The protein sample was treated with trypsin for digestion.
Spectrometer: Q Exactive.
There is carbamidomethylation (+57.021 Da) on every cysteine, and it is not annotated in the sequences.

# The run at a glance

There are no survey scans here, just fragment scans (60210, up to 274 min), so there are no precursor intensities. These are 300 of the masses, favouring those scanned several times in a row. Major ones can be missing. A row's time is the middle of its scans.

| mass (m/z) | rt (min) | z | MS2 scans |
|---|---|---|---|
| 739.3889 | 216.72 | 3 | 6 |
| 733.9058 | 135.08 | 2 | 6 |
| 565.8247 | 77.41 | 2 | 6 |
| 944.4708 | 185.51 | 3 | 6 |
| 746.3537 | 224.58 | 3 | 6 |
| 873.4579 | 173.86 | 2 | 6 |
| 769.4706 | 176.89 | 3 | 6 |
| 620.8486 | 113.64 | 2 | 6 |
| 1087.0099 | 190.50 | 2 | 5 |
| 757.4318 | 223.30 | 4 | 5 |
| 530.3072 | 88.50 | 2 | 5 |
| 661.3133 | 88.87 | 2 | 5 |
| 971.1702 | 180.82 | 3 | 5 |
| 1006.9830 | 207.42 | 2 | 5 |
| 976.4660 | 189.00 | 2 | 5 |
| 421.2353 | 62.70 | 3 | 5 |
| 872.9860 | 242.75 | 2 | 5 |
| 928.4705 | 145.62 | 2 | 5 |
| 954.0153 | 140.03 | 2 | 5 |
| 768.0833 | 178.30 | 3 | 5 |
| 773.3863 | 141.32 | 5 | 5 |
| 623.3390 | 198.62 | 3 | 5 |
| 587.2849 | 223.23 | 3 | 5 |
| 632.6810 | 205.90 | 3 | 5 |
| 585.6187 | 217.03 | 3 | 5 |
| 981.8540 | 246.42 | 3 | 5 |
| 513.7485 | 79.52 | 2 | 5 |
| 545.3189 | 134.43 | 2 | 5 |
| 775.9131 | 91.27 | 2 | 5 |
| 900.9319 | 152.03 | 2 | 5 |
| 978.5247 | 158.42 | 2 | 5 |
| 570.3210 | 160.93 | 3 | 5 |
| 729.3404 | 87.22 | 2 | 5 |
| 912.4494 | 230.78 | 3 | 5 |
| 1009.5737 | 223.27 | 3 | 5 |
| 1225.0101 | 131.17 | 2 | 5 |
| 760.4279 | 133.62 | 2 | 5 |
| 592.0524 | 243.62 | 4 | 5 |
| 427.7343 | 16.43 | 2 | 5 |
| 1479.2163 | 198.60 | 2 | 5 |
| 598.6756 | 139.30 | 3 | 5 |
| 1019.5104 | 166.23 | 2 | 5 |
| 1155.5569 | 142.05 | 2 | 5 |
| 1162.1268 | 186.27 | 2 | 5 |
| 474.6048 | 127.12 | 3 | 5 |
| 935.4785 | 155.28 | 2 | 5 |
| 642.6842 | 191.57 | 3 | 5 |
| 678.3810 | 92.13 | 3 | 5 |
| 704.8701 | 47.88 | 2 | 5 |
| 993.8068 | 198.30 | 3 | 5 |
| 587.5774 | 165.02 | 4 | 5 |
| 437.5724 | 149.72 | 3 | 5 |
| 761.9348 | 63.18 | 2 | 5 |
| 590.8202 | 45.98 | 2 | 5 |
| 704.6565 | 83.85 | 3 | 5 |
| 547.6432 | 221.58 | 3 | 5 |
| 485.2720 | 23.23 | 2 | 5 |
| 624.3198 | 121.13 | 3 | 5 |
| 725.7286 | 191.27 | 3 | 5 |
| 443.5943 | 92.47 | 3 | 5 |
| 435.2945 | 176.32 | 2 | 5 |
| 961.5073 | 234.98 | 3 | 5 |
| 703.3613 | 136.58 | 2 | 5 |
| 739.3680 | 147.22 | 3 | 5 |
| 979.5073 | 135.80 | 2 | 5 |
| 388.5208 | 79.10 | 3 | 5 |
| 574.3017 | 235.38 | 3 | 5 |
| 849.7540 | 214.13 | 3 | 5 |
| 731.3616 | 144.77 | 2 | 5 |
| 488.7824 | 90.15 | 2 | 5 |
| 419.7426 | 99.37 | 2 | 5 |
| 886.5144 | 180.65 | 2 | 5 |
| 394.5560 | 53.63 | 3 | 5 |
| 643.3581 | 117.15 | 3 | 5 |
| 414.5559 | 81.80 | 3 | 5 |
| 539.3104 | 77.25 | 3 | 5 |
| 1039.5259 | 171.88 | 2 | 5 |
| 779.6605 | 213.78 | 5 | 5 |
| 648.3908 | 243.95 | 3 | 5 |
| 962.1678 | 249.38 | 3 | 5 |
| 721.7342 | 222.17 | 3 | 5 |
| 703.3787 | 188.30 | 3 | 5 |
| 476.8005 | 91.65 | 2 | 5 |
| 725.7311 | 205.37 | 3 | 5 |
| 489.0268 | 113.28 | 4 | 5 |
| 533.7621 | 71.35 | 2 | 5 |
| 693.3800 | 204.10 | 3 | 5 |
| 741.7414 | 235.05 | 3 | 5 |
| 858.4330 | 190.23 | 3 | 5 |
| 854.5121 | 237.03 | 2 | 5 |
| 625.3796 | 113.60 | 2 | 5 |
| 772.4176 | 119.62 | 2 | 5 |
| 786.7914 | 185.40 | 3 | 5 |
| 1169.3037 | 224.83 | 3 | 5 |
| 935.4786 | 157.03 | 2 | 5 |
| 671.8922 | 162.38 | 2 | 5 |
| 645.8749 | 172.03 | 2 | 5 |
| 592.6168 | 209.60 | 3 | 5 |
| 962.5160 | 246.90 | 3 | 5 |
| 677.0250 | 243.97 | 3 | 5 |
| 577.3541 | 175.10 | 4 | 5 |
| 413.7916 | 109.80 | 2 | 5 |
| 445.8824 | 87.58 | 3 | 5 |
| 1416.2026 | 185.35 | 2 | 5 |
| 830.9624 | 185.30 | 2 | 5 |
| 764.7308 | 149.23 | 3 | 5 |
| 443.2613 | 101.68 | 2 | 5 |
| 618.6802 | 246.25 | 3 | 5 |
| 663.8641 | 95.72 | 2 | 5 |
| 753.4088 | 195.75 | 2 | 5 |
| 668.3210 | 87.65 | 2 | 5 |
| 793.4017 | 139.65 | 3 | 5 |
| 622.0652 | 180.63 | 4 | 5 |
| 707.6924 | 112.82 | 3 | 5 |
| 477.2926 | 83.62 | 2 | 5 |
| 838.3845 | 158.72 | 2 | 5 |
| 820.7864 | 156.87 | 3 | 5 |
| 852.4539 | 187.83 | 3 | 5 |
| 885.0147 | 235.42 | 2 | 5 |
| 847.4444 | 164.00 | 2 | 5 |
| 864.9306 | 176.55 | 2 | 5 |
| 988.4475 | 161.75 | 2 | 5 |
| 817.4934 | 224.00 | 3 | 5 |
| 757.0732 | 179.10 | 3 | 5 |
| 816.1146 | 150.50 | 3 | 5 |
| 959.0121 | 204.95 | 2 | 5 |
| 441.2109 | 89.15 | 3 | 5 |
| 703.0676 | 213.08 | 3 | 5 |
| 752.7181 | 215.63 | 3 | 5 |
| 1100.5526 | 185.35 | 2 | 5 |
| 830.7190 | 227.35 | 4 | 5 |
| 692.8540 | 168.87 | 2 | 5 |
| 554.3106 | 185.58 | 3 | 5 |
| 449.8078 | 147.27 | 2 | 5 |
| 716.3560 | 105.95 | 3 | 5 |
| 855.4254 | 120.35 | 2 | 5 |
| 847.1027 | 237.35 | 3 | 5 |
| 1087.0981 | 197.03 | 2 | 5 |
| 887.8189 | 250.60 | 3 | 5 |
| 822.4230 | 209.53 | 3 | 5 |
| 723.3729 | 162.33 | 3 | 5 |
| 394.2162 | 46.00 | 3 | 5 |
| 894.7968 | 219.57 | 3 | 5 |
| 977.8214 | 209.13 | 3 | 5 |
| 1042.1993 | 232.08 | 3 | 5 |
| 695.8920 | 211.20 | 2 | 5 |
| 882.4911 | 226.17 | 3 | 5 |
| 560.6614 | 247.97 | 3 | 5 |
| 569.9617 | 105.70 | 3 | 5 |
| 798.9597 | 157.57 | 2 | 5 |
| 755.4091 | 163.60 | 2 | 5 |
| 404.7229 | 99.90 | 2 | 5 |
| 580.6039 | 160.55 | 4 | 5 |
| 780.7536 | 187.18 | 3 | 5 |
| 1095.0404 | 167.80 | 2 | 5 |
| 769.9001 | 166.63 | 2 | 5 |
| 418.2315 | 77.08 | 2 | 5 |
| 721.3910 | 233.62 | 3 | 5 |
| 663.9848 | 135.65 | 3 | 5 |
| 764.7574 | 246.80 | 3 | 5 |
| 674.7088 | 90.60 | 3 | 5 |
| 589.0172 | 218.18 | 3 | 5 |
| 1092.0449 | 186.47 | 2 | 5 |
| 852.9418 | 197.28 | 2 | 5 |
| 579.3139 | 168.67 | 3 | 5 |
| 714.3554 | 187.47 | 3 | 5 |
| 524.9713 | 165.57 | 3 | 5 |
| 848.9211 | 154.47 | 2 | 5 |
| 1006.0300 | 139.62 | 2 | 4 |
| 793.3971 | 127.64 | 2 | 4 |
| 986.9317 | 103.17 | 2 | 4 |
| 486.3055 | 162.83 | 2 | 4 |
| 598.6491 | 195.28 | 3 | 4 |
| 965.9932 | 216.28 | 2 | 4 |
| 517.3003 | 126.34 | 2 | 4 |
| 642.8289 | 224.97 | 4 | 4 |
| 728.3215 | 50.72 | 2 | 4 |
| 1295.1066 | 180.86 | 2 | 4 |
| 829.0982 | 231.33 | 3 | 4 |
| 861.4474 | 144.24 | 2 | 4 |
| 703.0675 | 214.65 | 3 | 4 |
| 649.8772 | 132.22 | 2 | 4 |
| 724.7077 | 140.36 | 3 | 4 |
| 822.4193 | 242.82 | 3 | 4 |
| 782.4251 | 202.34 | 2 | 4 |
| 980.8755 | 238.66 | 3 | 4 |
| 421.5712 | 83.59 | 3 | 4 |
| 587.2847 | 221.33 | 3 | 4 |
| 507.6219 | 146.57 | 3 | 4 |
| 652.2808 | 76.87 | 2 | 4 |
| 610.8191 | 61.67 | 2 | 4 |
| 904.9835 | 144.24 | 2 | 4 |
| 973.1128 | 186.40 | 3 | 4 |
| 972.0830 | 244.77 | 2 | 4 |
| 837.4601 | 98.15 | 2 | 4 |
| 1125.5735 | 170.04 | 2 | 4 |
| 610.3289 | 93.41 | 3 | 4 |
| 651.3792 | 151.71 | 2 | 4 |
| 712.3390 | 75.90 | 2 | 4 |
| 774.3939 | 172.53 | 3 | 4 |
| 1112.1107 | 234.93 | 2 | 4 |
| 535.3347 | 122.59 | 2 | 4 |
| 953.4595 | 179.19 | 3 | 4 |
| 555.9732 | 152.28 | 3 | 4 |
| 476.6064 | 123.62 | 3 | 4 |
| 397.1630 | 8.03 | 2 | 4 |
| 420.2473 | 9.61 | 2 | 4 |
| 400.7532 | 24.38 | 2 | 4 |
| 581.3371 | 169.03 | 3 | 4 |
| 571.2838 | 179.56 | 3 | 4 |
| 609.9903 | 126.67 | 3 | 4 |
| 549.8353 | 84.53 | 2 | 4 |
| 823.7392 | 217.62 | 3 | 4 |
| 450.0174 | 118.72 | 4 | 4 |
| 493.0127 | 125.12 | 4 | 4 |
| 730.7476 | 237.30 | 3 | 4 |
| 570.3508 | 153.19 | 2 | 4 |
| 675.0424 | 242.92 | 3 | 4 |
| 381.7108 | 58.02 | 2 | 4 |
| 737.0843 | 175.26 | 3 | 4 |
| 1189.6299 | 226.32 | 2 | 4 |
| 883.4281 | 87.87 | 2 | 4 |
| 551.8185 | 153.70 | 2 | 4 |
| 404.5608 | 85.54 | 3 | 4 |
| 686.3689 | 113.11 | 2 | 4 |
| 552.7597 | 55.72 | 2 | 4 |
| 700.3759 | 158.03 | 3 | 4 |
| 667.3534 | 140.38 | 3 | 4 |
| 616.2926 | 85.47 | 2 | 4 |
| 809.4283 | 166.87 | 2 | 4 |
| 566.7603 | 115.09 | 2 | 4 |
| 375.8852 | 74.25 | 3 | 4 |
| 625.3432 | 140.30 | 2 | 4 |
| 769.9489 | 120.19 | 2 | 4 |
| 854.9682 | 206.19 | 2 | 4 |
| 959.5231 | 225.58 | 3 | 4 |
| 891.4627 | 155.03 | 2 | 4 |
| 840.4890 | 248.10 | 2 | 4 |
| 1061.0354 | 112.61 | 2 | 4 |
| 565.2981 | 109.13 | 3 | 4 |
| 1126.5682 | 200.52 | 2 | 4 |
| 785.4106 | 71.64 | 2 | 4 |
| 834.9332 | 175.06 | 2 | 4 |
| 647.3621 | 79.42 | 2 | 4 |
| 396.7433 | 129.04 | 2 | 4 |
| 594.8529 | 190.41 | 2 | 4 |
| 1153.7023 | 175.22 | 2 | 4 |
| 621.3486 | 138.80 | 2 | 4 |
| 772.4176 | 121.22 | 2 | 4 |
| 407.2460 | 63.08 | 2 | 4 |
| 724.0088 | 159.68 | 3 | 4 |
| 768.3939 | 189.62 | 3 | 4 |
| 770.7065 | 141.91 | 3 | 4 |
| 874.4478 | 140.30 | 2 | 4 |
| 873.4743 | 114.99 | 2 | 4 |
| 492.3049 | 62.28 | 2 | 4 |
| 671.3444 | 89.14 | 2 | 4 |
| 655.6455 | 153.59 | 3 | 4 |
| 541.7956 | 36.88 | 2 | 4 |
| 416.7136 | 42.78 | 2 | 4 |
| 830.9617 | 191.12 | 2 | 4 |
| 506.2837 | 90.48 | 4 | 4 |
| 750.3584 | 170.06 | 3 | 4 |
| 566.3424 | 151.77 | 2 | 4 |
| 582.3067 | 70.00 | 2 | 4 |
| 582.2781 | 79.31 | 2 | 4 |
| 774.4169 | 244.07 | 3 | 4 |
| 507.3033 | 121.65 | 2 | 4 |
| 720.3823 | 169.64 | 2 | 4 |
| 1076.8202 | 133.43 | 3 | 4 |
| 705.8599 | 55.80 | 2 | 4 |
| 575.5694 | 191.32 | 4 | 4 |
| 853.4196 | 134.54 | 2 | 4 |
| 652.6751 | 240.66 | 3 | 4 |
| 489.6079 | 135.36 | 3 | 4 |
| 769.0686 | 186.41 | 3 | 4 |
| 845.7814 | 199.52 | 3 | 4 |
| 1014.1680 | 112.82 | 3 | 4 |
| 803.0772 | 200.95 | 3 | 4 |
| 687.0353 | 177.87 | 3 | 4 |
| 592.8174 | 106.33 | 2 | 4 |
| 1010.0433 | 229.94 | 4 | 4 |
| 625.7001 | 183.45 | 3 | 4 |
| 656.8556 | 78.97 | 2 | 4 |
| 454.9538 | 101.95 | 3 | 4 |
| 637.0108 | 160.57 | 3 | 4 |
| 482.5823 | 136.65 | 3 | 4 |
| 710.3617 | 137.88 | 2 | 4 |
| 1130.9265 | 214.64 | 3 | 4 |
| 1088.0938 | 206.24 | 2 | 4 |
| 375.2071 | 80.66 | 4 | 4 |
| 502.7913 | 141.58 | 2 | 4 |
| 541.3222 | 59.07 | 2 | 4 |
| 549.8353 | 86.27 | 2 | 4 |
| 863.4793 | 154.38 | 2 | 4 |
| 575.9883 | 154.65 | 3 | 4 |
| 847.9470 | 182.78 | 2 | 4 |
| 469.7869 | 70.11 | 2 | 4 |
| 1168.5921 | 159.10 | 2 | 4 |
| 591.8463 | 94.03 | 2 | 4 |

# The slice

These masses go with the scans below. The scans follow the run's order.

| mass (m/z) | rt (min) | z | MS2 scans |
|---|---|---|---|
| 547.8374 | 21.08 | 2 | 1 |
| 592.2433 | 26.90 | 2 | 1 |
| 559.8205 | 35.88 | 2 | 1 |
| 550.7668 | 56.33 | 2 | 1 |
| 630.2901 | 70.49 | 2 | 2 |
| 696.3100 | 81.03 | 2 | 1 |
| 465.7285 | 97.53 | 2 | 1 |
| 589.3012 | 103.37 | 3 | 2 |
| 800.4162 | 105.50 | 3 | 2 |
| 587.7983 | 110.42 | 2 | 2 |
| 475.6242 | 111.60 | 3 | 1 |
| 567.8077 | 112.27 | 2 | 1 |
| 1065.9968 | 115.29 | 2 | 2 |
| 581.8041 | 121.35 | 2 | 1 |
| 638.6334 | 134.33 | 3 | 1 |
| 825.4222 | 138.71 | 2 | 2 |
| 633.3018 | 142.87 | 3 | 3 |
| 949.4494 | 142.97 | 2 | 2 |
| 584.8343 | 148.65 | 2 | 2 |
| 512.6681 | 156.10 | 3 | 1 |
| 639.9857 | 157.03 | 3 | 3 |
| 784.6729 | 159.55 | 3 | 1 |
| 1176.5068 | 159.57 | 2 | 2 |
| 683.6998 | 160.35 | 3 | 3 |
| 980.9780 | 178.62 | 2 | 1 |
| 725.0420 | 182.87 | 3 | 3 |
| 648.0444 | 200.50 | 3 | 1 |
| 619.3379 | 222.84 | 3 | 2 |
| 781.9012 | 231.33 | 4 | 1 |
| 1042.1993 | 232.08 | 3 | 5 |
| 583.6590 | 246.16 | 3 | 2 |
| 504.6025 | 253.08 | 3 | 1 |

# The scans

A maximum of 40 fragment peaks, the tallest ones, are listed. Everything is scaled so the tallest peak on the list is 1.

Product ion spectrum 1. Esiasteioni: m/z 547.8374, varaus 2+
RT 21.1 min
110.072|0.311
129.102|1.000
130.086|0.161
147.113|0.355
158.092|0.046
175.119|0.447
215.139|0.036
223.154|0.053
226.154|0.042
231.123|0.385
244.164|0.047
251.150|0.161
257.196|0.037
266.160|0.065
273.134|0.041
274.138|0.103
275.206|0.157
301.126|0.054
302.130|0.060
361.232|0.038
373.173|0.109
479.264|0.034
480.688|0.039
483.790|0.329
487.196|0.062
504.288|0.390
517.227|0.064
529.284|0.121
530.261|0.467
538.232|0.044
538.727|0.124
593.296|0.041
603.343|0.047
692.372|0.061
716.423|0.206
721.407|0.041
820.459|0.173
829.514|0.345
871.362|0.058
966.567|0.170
Candidate: KHLIDNVKK 0.99
Fragment annotation: y1 (147.11) | y2 (275.21) | y5 (603.34) | y6 (716.42) | y7 (829.51) | y8 (966.57) | y8++ (483.79) | b2 (266.16) | b6 (721.41) | b7 (820.46) | y1-H2O (129.10) | y1-NH3 (130.09) | y2-H2O (257.20) | b3-H2O (361.23) | imm H (110.07)

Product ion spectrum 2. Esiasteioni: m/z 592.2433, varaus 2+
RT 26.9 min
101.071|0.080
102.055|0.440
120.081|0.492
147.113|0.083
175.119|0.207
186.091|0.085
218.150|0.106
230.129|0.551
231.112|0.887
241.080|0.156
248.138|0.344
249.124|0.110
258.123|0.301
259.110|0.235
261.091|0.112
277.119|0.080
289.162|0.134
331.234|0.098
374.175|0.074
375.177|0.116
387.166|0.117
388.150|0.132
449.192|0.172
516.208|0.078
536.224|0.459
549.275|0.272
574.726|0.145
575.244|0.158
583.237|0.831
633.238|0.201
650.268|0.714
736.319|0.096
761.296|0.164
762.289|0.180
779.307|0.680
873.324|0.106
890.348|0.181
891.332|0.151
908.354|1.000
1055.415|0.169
Candidate: QFEENSCNR 0.99
Fragment annotation: y1 (175.12) | y2 (289.16) | y3 (449.19) | y4 (536.22) | y5 (650.27) | y6 (779.31) | y7 (908.35) | y8 (1055.42) | y5-NH3 (633.24) | y6-H2O (761.30) | y6-NH3 (762.29) | y7-H2O (890.35) | y7-NH3 (891.33) | b2-H2O (258.12) | b2-NH3 (259.11) | b3-H2O (387.17) | b3-NH3 (388.15) | b4-H2O (516.21) | a1 (101.07) | a2 (248.14) | precursor-H2O++ (583.24) | internal-FE-CO (249.12) | internal-FE (277.12) | imm E (102.06) | imm F (120.08)

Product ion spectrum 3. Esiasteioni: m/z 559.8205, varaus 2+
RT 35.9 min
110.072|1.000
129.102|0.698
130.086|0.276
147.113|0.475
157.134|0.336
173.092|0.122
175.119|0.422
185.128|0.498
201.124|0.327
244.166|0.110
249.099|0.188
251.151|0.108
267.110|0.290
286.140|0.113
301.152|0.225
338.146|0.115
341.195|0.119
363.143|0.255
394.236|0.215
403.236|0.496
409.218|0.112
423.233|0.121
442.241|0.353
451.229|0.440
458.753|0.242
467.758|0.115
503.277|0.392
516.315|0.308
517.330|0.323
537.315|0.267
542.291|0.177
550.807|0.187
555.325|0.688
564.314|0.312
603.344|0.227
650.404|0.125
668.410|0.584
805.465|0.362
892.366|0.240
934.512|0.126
Candidate: IAEHILTGHK 0.99
Fragment annotation: y1 (147.11) | y3 (341.20) | y4 (442.24) | y5 (555.33) | y6 (668.41) | y7 (805.47) | y7++ (403.24) | y8 (934.51) | y8++ (467.76) | y9++ (503.28) | b2 (185.13) | b4 (451.23) | b5 (564.31) | y1-H2O (129.10) | y1-NH3 (130.09) | y5-H2O (537.32) | y6-H2O (650.40) | y7-H2O++ (394.24) | y8-H2O++ (458.75) | a2 (157.13) | a4 (423.23) | internal-EH-H2O (249.10) | internal-HI (251.15) | internal-EH (267.11) | internal-AEH (338.15) | internal-LTGH (409.22) | imm H (110.07)

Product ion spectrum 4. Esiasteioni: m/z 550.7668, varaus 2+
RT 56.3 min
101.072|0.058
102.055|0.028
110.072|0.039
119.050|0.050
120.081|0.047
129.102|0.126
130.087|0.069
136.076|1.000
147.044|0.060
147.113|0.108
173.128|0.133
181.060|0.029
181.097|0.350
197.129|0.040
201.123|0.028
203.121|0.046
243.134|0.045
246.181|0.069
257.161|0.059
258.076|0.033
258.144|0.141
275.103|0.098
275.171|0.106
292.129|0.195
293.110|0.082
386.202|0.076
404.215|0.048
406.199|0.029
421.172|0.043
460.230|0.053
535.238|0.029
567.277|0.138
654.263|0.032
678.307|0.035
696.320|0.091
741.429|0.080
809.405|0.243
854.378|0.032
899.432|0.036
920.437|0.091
Candidate: YQLEYEQK 0.99
Fragment annotation: y1 (147.11) | y2 (275.17) | y3 (404.22) | y4 (567.28) | y5 (696.32) | y6 (809.41) | b2 (292.13) | y1-H2O (129.10) | y1-NH3 (130.09) | y2-H2O (257.16) | y2-NH3 (258.14) | y3-H2O (386.20) | y5-H2O (678.31) | y7-NH3 (920.44) | y7-H2O++ (460.23) | b2-NH3 (275.10) | internal-LE (243.13) | internal-LEY (406.20) | internal-YEQ (421.17) | internal-LEYE (535.24) | imm Q (101.07) | imm E (102.06) | imm Y (136.08)

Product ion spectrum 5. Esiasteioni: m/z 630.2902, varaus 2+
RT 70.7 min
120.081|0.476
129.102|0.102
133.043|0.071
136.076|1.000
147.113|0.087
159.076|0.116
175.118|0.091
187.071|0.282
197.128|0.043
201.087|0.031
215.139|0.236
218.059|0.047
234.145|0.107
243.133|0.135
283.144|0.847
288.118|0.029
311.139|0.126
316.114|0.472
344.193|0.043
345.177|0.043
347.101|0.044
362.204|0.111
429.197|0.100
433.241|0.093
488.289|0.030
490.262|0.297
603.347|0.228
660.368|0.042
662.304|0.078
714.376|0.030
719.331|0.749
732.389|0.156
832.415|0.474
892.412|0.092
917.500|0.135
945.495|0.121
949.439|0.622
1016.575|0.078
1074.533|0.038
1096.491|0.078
Candidate: YFGCELGAQSK 0.99
Fragment annotation: y1 (147.11) | y2 (234.15) | y3 (362.20) | y4 (433.24) | y5 (490.26) | y6 (603.35) | y7 (732.39) | y8 (892.41) | y9 (949.44) | b2 (311.14) | y1-H2O (129.10) | y3-H2O (344.19) | y3-NH3 (345.18) | y7-H2O (714.38) | a2 (283.14) | internal-EL-CO (215.14) | internal-GC (218.06) | internal-EL (243.13) | internal-GCE (347.10) | imm F (120.08) | imm C(cam) (133.04) | imm Y (136.08)

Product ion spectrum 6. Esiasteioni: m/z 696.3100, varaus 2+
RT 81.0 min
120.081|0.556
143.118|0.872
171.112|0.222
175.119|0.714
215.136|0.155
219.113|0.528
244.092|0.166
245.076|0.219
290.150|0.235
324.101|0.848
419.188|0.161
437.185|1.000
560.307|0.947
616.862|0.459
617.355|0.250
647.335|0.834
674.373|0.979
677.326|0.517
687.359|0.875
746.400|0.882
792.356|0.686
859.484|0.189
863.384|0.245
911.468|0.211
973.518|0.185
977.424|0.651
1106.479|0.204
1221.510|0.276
Candidate: GLDENADEEMLR 0.99
Fragment annotation: y1 (175.12) | y5 (677.33) | y6 (792.36) | y7 (863.38) | y8 (977.42) | y9 (1106.48) | y10 (1221.51) | b2 (171.11) | a2 (143.12)

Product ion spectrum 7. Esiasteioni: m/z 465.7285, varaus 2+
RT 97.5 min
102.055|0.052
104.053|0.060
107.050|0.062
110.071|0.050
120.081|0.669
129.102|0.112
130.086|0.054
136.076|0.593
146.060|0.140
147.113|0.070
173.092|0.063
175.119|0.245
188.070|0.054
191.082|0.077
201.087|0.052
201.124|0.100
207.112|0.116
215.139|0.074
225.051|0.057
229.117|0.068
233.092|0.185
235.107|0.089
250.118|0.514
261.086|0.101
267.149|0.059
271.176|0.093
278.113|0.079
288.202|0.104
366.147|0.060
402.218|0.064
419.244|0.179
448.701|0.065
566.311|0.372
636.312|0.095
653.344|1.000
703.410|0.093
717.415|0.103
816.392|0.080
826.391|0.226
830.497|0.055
Candidate: NYSFMLR 0.99
Fragment annotation: y1 (175.12) | y2 (288.20) | y3 (419.24) | y4 (566.31) | y5 (653.34) | b2 (278.11) | y2-NH3 (271.18) | y3-NH3 (402.22) | y5-NH3 (636.31) | b2-NH3 (261.09) | a2 (250.12) | internal-SF-CO (207.11) | internal-SF (235.11) | internal-SFM (366.15) | imm M (104.05) | imm F (120.08) | imm Y (136.08)

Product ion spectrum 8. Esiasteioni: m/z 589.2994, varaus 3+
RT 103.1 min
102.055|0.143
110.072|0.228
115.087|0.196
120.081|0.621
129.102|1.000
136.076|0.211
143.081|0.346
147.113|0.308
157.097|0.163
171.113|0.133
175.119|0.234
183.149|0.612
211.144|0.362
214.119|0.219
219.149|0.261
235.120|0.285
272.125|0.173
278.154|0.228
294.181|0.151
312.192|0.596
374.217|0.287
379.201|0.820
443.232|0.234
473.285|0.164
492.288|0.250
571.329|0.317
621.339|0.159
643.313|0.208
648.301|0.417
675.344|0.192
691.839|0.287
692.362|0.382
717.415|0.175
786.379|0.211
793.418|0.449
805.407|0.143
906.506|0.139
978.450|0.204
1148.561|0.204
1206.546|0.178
Candidate: none found

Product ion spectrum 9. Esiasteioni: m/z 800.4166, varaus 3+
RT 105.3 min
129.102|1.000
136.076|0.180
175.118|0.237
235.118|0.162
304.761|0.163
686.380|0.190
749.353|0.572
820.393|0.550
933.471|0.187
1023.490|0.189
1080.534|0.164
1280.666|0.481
Candidate: KLITEADGYQPHLIAPEQGYR 0.90
Fragment annotation: y1 (175.12) | y6 (749.35) | y7 (820.39) | y8 (933.47) | y11 (1280.67) | internal-PH (235.12) | imm Y (136.08)

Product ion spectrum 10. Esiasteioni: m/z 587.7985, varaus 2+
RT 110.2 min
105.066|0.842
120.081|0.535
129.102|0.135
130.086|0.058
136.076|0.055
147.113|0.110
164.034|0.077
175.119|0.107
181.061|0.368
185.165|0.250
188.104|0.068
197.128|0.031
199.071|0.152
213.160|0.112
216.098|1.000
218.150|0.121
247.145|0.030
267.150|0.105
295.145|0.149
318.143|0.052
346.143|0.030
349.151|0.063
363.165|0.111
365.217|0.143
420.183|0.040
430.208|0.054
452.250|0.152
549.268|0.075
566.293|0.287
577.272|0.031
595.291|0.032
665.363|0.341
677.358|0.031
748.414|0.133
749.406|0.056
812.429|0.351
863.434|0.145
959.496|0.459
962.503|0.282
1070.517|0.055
Candidate: SQFFVNSFAK 0.99
Fragment annotation: y1 (147.11) | y2 (218.15) | y3 (365.22) | y4 (452.25) | y5 (566.29) | y6 (665.36) | y7 (812.43) | y8 (959.50) | b2 (216.10) | b3 (363.17) | y1-H2O (129.10) | y1-NH3 (130.09) | y5-NH3 (549.27) | b2-NH3 (199.07) | b3-NH3 (346.14) | a2 (188.10) | internal-FV (247.15) | internal-FF-CO (267.15) | internal-FF (295.15) | internal-NSF (349.15) | imm F (120.08)

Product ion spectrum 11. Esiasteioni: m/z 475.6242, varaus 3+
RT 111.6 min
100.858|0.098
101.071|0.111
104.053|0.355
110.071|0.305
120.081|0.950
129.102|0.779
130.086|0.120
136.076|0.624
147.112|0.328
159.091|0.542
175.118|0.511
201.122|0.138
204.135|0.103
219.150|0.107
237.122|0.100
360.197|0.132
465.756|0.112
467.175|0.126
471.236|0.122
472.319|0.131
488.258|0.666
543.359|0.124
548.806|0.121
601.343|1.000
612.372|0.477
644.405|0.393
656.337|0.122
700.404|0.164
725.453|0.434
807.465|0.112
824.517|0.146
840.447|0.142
Candidate: KLALDALVIQQGR 0.99
Fragment annotation: y1 (175.12) | y3 (360.20) | y4 (488.26) | y5 (601.34) | y6 (700.40) | b6 (612.37) | b7 (725.45) | b8 (824.52) | y4-NH3 (471.24) | imm Q (101.07)

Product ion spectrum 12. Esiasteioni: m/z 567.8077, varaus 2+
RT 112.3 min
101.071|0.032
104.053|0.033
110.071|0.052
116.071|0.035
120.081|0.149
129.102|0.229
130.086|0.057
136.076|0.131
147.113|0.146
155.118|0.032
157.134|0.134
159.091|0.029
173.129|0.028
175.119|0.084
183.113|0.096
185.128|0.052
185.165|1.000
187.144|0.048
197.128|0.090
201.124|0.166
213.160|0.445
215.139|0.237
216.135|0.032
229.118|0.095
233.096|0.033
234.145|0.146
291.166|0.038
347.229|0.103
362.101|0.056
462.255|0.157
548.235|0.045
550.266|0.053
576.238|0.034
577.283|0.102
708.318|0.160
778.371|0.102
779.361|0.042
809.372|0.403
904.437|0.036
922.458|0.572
Candidate: LVLTMDDLSK 0.99
Fragment annotation: y1 (147.11) | y2 (234.15) | y3 (347.23) | y4 (462.26) | y5 (577.28) | y6 (708.32) | y7 (809.37) | y8 (922.46) | b2 (213.16) | y1-H2O (129.10) | y1-NH3 (130.09) | y2-H2O (216.14) | y8-H2O (904.44) | a2 (185.17) | internal-LS-CO (173.13) | internal-LS-H2O (183.11) | internal-LT-CO (187.14) | internal-LT-H2O (197.13) | internal-LS (201.12) | internal-LT (215.14) | internal-DL (229.12) | internal-TM (233.10) | internal-MDD (362.10) | imm M (104.05)

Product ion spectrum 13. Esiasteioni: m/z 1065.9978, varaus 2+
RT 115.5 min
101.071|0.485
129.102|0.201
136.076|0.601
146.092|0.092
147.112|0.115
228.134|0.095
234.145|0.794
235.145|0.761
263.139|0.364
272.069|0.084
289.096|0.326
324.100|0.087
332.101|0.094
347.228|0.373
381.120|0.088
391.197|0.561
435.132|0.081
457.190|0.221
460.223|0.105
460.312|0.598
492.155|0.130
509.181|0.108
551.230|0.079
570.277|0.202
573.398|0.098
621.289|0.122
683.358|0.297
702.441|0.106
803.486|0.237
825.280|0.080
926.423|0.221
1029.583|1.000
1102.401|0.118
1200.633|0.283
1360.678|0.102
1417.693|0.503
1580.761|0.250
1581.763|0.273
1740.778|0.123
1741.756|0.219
Candidate: YVQCYGCGNPETE[+14.0157]VLISK 0.65
Fragment annotation: y1 (147.11) | y2 (234.15) | y3 (347.23) | y4 (460.31) | y6 (702.44) | y7 (803.49) | y9 (1029.58) | y11 (1200.63) | y12 (1360.68) | y13 (1417.69) | y14 (1580.76) | y15 (1740.78) | b2 (263.14) | b3 (391.20) | b4 (551.23) | b9 (1102.40) | y1-H2O (129.10) | y16-NH3++ (926.42) | a2 (235.15) | internal-VQ (228.13) | internal-QC (289.10) | internal-CY (324.10) | internal-CGN (332.10) | internal-CYG (381.12) | internal-QCYG (509.18) | internal-PETE[+14.0157]V (570.28) | internal-PETE[+14.0157]VL (683.36) | imm Q (101.07) | imm Y (136.08) | y14 13C (1581.76)

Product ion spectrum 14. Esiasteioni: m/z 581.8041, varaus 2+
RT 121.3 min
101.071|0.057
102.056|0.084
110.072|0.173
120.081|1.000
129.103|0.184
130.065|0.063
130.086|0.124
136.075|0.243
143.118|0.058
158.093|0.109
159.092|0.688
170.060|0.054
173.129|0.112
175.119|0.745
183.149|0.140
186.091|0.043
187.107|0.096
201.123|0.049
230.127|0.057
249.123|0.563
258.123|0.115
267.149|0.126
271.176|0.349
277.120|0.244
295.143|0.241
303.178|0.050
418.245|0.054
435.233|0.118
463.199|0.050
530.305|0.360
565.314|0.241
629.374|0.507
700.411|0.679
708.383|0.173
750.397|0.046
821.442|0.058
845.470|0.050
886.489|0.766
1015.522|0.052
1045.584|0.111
Candidate: FEWAVNIQR 0.99
Fragment annotation: y1 (175.12) | y2 (303.18) | y4 (530.31) | y5 (629.37) | y6 (700.41) | y7 (886.49) | b2 (277.12) | b3 (463.20) | y1-NH3 (158.09) | y7-NH3++ (435.23) | a2 (249.12) | internal-WA (258.12) | imm Q (101.07) | imm E (102.06) | imm F (120.08) | imm W (159.09)

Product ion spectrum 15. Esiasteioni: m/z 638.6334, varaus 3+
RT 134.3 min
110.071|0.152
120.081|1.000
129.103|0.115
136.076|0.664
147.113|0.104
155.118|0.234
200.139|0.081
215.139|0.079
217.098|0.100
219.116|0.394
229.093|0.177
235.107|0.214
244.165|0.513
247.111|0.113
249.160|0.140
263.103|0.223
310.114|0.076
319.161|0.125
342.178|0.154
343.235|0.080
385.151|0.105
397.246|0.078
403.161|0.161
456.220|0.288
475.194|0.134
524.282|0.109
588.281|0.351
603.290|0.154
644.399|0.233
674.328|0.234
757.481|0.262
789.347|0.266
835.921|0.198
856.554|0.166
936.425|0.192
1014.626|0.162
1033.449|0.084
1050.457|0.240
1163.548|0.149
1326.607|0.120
Candidate: M[+15.9949]VNNIYLNFDAFHGDK 0.99
Fragment annotation: y1 (147.11) | y3 (319.16) | y4 (456.22) | y5 (603.29) | y6 (674.33) | y7 (789.35) | y8 (936.43) | y9 (1050.46) | y10 (1163.55) | y11 (1326.61) | b2 (247.11) | b4 (475.19) | b5 (588.28) | y1-H2O (129.10) | y9-NH3 (1033.45) | b5-CH4SO (524.28) | a2 (219.12) | internal-NN (229.09) | internal-FD-CO (235.11) | internal-FD (263.10) | internal-HGD (310.11) | internal-NNI (342.18) | imm H (110.07) | imm F (120.08) | imm Y (136.08)

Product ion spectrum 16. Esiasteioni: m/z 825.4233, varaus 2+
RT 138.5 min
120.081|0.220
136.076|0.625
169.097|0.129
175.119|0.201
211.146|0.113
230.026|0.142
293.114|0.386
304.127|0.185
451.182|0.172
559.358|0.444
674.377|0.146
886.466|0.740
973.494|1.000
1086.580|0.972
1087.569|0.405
Candidate: GTYEIISPDDIGLTR 0.99
Fragment annotation: y1 (175.12) | y5 (559.36) | y6 (674.38) | y8 (886.47) | y9 (973.49) | y10 (1086.58) | b4 (451.18) | b3-H2O (304.13) | internal-YE (293.11) | imm Y (136.08)

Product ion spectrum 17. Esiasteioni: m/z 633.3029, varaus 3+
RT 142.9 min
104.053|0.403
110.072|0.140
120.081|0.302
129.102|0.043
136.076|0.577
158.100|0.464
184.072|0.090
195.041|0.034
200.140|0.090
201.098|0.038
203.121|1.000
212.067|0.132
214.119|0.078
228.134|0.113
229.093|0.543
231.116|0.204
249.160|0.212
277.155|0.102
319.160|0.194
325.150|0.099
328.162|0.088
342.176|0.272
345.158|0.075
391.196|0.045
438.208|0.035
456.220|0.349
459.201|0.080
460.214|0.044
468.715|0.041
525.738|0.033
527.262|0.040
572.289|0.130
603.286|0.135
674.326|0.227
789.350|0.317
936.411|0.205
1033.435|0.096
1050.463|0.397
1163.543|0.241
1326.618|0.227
Compared with scan 15, the neutral mass is about 15.99 Da lighter. The peaks in common include that scan's y4, y5, y6, y7, y8, y9, y10 and y11. Shifted by that mass: that scan's b2 to 231.12, b4 to 459.20, b5 to 572.29.
Candidate: MVNNIYLNFDAFHGDK 0.99
Fragment annotation: y3 (319.16) | y4 (456.22) | y5 (603.29) | y6 (674.33) | y7 (789.35) | y8 (936.41) | y8++ (468.72) | y9 (1050.46) | y9++ (525.74) | y10 (1163.54) | y11 (1326.62) | b2 (231.12) | b3 (345.16) | b4 (459.20) | b5 (572.29) | y1-H2O (129.10) | y4-H2O (438.21) | y9-NH3 (1033.44) | a2 (203.12) | internal-NI-CO (200.14) | internal-NN-CO (201.10) | internal-VN (214.12) | internal-NI (228.13) | internal-NN (229.09) | internal-IY-CO (249.16) | internal-IY (277.16) | internal-VNN (328.16) | internal-NNI (342.18) | internal-NIY (391.20) | imm M (104.05) | imm H (110.07) | imm F (120.08) | imm Y (136.08)

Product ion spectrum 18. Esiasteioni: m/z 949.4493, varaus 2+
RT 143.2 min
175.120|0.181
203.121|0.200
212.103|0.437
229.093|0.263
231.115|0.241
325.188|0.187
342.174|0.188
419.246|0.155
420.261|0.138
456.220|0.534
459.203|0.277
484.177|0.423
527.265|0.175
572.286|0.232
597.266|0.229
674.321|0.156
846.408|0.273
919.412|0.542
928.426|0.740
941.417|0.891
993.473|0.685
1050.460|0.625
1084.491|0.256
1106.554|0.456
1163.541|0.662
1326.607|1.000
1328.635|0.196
The same neutral mass as scan 17, at another charge and at about the same time. Shared peaks include that scan's b2, b4, b5, y4, y6, y9, y10 and y11.
Candidate: MVNNIYLNFDAFHGDK 0.90
Fragment annotation: y4 (456.22) | y6 (674.32) | y9 (1050.46) | y10 (1163.54) | y11 (1326.61) | b2 (231.12) | b4 (459.20) | b5 (572.29) | a2 (203.12) | internal-NN (229.09) | internal-NNI (342.17)

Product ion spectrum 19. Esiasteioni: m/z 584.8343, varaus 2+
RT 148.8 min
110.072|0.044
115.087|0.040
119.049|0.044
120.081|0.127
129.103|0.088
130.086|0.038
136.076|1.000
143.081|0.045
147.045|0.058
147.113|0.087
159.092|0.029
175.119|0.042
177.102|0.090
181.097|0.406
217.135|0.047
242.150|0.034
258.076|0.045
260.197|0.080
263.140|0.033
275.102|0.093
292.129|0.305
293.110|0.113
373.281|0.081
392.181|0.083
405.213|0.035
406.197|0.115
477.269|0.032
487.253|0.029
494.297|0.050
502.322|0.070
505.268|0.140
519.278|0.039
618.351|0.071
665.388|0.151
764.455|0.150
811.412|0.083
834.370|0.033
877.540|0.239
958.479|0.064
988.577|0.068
Candidate: YQLVYELLK 0.99
Fragment annotation: y1 (147.11) | y2 (260.20) | y3 (373.28) | y4 (502.32) | y5 (665.39) | y6 (764.46) | y7 (877.54) | b2 (292.13) | b3 (405.21) | y1-H2O (129.10) | y1-NH3 (130.09) | y8-NH3 (988.58) | y8-H2O++ (494.30) | b2-NH3 (275.10) | b4-NH3 (487.25) | internal-QL (242.15) | internal-VY (263.14) | internal-VYE (392.18) | internal-YEL (406.20) | internal-LVYE (505.27) | internal-YELL (519.28) | imm Y (136.08)

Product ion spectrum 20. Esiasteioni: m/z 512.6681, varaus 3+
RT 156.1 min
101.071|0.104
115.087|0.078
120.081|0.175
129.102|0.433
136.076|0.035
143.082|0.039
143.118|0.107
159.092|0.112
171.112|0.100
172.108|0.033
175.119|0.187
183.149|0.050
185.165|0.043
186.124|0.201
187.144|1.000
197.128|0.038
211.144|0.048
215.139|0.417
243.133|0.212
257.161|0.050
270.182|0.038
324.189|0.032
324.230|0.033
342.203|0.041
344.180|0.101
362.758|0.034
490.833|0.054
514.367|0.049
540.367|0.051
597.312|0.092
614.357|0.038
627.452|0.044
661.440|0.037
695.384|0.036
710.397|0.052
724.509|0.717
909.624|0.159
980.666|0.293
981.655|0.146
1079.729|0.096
Candidate: TLELVAGKPLLLLR 0.99
Fragment annotation: y1 (175.12) | y4 (514.37) | y5 (627.45) | y6 (724.51) | y6++ (362.76) | y8 (909.62) | y9 (980.67) | y9++ (490.83) | y10 (1079.73) | y10++ (540.37) | y12++ (661.44) | b2 (215.14) | b3 (344.18) | b2-H2O (197.13) | a2 (187.14) | internal-VA-CO (143.12) | internal-VA (171.11) | internal-PL-CO (183.15) | internal-GK (186.12) | internal-PL (211.14) | internal-LE (243.13) | internal-AGK (257.16) | internal-ELV-H2O (324.19) | internal-PLL (324.23) | internal-ELV (342.20)

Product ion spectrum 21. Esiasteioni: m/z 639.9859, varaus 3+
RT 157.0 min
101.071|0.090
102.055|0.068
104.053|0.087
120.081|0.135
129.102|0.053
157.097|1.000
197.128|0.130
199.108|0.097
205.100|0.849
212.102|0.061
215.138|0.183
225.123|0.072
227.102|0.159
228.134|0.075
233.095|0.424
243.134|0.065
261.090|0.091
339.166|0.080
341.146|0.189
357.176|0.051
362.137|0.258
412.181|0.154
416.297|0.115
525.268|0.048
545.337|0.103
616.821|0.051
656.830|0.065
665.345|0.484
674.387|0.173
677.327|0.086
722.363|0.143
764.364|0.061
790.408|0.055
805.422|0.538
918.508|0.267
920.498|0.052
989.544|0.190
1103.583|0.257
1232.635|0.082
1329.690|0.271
Candidate: TMEINPENAIMEELRK 0.99
Fragment annotation: y3 (416.30) | y4 (545.34) | y5 (674.39) | y6 (805.42) | y7 (918.51) | y8 (989.54) | y9 (1103.58) | y10 (1232.64) | y10++ (616.82) | y11 (1329.69) | y11++ (665.35) | y12++ (722.36) | b2 (233.10) | b3 (362.14) | y1-H2O (129.10) | y11-NH3++ (656.83) | a2 (205.10) | internal-PE-CO (199.11) | internal-NP (212.10) | internal-EI-CO (215.14) | internal-EI-H2O (225.12) | internal-PE (227.10) | internal-IN (228.13) | internal-EI (243.13) | internal-ME (261.09) | internal-EIN-H2O (339.17) | internal-NPE (341.15) | internal-EIN (357.18) | internal-PENA (412.18) | internal-PENAI (525.27) | imm E (102.06) | imm M (104.05)

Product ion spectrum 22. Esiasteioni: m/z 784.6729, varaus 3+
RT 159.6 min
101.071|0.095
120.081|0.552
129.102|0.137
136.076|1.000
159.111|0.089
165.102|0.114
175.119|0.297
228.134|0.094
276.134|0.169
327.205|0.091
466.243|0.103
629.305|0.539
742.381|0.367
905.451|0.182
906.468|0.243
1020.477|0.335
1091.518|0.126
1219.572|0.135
Candidate: FQFECGNYSGAADYLYQYR 0.99
Fragment annotation: y1 (175.12) | y3 (466.24) | y4 (629.31) | y5 (742.38) | y6 (905.45) | y7 (1020.48) | y8 (1091.52) | y10 (1219.57) | b2 (276.13) | imm Q (101.07) | imm F (120.08) | imm Y (136.08)

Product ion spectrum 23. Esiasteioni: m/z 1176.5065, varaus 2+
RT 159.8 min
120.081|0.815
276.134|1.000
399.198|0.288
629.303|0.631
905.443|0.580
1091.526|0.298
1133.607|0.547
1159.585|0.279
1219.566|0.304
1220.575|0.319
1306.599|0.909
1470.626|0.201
Same neutral mass as scan 22, at another charge and at about the same time. Recurring here: scan 22's b2, y4, y6, y8 and y10.
Candidate: FQFECGNYSGAADYLYQYR 0.90
Fragment annotation: y4 (629.30) | y6 (905.44) | y8 (1091.53) | y10 (1219.57) | y11 (1306.60) | b2 (276.13) | imm F (120.08) | y10 13C (1220.58)

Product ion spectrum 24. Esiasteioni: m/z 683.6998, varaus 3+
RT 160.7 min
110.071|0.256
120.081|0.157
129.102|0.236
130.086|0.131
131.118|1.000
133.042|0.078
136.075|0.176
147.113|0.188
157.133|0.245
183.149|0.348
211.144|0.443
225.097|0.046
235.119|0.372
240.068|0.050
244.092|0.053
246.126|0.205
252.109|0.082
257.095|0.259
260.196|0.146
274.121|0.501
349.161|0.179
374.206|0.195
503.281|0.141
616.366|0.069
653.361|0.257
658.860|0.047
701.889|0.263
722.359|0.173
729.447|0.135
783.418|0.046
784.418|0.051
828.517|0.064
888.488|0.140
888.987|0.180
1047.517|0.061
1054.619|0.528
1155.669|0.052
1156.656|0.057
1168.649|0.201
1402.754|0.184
Candidate: LCPLYPHNPEVLLNELK 0.99
Fragment annotation: y1 (147.11) | y2 (260.20) | y4 (503.28) | y5 (616.37) | y6 (729.45) | y7 (828.52) | y9 (1054.62) | y10 (1168.65) | y11++ (653.36) | y12 (1402.75) | y12++ (701.89) | y13++ (783.42) | y15++ (888.49) | b2 (274.12) | y1-H2O (129.10) | y1-NH3 (130.09) | a2 (246.13) | internal-PL-CO (183.15) | internal-PL (211.14) | internal-PH (235.12) | internal-NE (244.09) | internal-HN (252.11) | internal-PHN (349.16) | internal-PLY (374.21) | internal-PLYPHN (722.36) | imm H (110.07) | imm C(cam) (133.04) | imm Y (136.08) | y15++ 13C (888.99)

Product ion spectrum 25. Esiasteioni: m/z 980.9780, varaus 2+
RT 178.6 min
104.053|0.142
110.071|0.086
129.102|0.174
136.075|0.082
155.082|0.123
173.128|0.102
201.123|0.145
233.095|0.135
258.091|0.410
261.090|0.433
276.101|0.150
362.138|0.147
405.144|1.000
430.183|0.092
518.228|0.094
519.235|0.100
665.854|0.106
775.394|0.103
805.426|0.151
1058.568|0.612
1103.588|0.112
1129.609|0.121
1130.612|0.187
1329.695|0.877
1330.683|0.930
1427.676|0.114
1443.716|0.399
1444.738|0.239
Candidate: [+43.0058]-TMEINPENAIMEELRK 0.40
Fragment annotation: y6 (805.43) | y9 (1103.59) | y11 (1329.70) | y12 (1443.72) | b2 (276.10) | b3 (405.14) | b4 (518.23) | y1-H2O (129.10) | b2-H2O (258.09) | internal-ME-CO (233.10) | internal-ME (261.09) | imm M (104.05)

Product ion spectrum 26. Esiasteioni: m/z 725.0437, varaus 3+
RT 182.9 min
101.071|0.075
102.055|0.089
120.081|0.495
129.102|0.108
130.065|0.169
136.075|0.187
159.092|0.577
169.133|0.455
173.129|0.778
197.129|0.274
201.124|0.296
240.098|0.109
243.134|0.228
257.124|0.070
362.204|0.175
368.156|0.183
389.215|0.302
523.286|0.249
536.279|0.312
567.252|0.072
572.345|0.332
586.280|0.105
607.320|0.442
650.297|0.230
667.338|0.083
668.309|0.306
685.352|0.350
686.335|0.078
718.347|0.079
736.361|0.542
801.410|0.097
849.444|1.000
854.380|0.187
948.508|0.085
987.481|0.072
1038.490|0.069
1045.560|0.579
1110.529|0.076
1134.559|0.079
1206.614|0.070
Candidate: TVEQQVLESNPVLEAFGNAK 0.99
Fragment annotation: y4 (389.22) | y5 (536.28) | y6 (607.32) | y7 (736.36) | y8 (849.44) | y9 (948.51) | y10 (1045.56) | y10++ (523.29) | b2 (201.12) | b5 (586.28) | b6 (685.35) | y1-H2O (129.10) | y7-H2O (718.35) | b6-H2O (667.34) | b10-H2O (1110.53) | a2 (173.13) | internal-PV-CO (169.13) | internal-PV (197.13) | internal-LE (243.13) | internal-QQ (257.12) | imm Q (101.07) | imm E (102.06) | imm F (120.08)

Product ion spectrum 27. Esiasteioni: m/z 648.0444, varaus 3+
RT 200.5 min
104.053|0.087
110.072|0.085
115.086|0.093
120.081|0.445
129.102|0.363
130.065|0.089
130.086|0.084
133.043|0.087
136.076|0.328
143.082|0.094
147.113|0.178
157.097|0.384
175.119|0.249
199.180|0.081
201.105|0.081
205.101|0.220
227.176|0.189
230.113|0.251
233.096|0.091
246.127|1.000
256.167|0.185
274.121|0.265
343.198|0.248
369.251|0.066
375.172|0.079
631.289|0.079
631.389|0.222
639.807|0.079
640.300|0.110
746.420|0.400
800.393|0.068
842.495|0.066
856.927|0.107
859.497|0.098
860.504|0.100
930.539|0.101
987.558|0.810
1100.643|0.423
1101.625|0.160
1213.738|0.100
Candidate: CITQLLLLGAIDSIQKR 0.99
Fragment annotation: y1 (175.12) | y5 (631.39) | y6 (746.42) | y7 (859.50) | y8 (930.54) | y9 (987.56) | y10 (1100.64) | y11 (1213.74) | b2 (274.12) | b3 (375.17) | b7 (842.50) | a1 (133.04) | a2 (246.13) | internal-LL-CO (199.18) | internal-LL (227.18) | internal-TQ (230.11) | internal-ITQ (343.20) | y7 13C (860.50)

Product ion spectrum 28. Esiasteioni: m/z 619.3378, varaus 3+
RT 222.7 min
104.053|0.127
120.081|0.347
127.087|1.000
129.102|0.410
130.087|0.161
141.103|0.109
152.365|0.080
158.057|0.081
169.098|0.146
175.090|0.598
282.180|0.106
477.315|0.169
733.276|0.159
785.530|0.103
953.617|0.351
Candidate: ACVESADAVPALLWLLK 0.60
Fragment annotation: y6 (785.53) | y8 (953.62) | y8++ (477.32) | b7 (733.28) | y1-H2O (129.10) | y1-NH3 (130.09) | internal-PAL (282.18)

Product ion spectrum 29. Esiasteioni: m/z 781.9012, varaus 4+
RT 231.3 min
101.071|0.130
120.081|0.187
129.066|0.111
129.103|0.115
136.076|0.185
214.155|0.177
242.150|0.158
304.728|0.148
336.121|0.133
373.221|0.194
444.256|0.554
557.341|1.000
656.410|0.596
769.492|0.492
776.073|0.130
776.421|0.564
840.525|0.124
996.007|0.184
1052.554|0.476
Candidate: TATFCSGILQQLDYAVVECQALVLAPTR 0.60
Fragment annotation: y3 (373.22) | y4 (444.26) | y5 (557.34) | y6 (656.41) | y7 (769.49) | y8 (840.53) | internal-LQ-CO (214.16) | internal-LQ (242.15) | imm Q (101.07) | imm F (120.08) | imm Y (136.08)

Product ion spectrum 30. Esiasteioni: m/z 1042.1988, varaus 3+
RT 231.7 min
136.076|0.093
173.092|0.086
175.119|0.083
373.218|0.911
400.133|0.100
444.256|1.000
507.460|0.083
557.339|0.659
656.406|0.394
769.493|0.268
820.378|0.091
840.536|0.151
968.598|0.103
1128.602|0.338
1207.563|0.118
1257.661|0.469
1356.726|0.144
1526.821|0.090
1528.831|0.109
Candidate: TATFCSGILQQLDYAVVECQALVLAPTR 0.99
Fragment annotation: y1 (175.12) | y3 (373.22) | y4 (444.26) | y5 (557.34) | y6 (656.41) | y7 (769.49) | y8 (840.54) | y9 (968.60) | y11 (1257.66) | y12 (1356.73) | y14 (1526.82) | b2 (173.09) | b11 (1207.56) | imm Y (136.08)

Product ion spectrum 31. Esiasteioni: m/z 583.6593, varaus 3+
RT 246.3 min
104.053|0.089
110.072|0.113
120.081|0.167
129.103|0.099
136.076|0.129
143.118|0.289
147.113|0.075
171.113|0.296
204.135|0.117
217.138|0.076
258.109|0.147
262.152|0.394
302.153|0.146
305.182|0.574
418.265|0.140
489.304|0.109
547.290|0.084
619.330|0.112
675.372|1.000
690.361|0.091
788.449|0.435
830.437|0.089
Candidate: VAMLGFAASLLGEAITGK 0.90; else VAMIGFAASLLGEALTGK 0.10
These differ only by I and L, which have the same mass.
Fragment annotation for the leading candidate: y1 (147.11) | y2 (204.14) | y3 (305.18) | y4 (418.27) | y5 (489.30) | y7 (675.37) | y8 (788.45) | b2 (171.11) | b3 (302.15) | b6 (619.33) | b7 (690.36) | y1-H2O (129.10) | b9-H2O (830.44) | a2 (143.12) | internal-GEA (258.11) | imm M (104.05) | imm F (120.08)

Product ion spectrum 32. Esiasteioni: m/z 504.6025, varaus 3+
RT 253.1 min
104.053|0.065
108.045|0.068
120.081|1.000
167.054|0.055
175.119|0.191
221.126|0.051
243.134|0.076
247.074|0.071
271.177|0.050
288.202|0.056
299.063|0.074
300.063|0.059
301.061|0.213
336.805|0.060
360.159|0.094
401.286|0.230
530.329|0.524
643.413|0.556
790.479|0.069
Candidate: MDIFNTFIELLR 0.99
Fragment annotation: y1 (175.12) | y2 (288.20) | y3 (401.29) | y4 (530.33) | y5 (643.41) | y6 (790.48) | b2 (247.07) | b3 (360.16) | y2-NH3 (271.18) | internal-IE (243.13) | imm M (104.05) | imm F (120.08)

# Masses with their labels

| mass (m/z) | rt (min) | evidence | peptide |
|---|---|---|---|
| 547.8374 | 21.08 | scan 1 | KHLIDNVKK |
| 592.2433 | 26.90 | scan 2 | QFEENSCNR |
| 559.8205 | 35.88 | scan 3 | IAEHILTGHK |
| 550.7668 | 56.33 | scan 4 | YQLEYEQK |
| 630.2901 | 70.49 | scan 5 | YFGCELGAQSK |
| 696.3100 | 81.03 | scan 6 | GLDENADEEMLR |
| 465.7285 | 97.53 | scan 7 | NYSFMLR |
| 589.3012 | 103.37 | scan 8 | unknown |
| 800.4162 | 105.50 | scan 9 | KLITEADGYQPHLIAPEQGYR |
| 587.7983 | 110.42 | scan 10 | SQFFVNSFAK |
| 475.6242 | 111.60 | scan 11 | KLALDALVIQQGR |
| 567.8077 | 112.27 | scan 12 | LVLTMDDLSK |
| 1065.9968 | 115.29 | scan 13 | YVQCYGCGNPETE[+14.0157]VLISK (uncertain) |
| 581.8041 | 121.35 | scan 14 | FEWAVNIQR |
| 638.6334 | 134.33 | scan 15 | M[+15.9949]VNNIYLNFDAFHGDK |
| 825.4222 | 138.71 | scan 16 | GTYEIISPDDIGLTR |
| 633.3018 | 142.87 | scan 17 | MVNNIYLNFDAFHGDK |
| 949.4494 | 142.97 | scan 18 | MVNNIYLNFDAFHGDK |
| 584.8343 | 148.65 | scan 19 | YQLVYELLK |
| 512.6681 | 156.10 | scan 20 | TLELVAGKPLLLLR |
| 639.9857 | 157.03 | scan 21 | TMEINPENAIMEELRK |
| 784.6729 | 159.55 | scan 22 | FQFECGNYSGAADYLYQYR |
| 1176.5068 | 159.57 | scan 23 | FQFECGNYSGAADYLYQYR |
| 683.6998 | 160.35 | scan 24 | LCPLYPHNPEVLLNELK |
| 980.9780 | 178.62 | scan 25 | [+43.0058]-TMEINPENAIMEELRK (only a guess) |
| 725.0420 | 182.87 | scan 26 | TVEQQVLESNPVLEAFGNAK |
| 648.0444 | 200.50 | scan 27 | CITQLLLLGAIDSIQKR |
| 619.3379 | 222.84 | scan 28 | ACVESADAVPALLWLLK (uncertain) |
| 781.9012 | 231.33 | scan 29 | TATFCSGILQQLDYAVVECQALVLAPTR (uncertain) |
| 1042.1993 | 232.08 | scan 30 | TATFCSGILQQLDYAVVECQALVLAPTR |
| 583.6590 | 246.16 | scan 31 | VAMLGFAASLLGEAITGK |
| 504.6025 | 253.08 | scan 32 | MDIFNTFIELLR |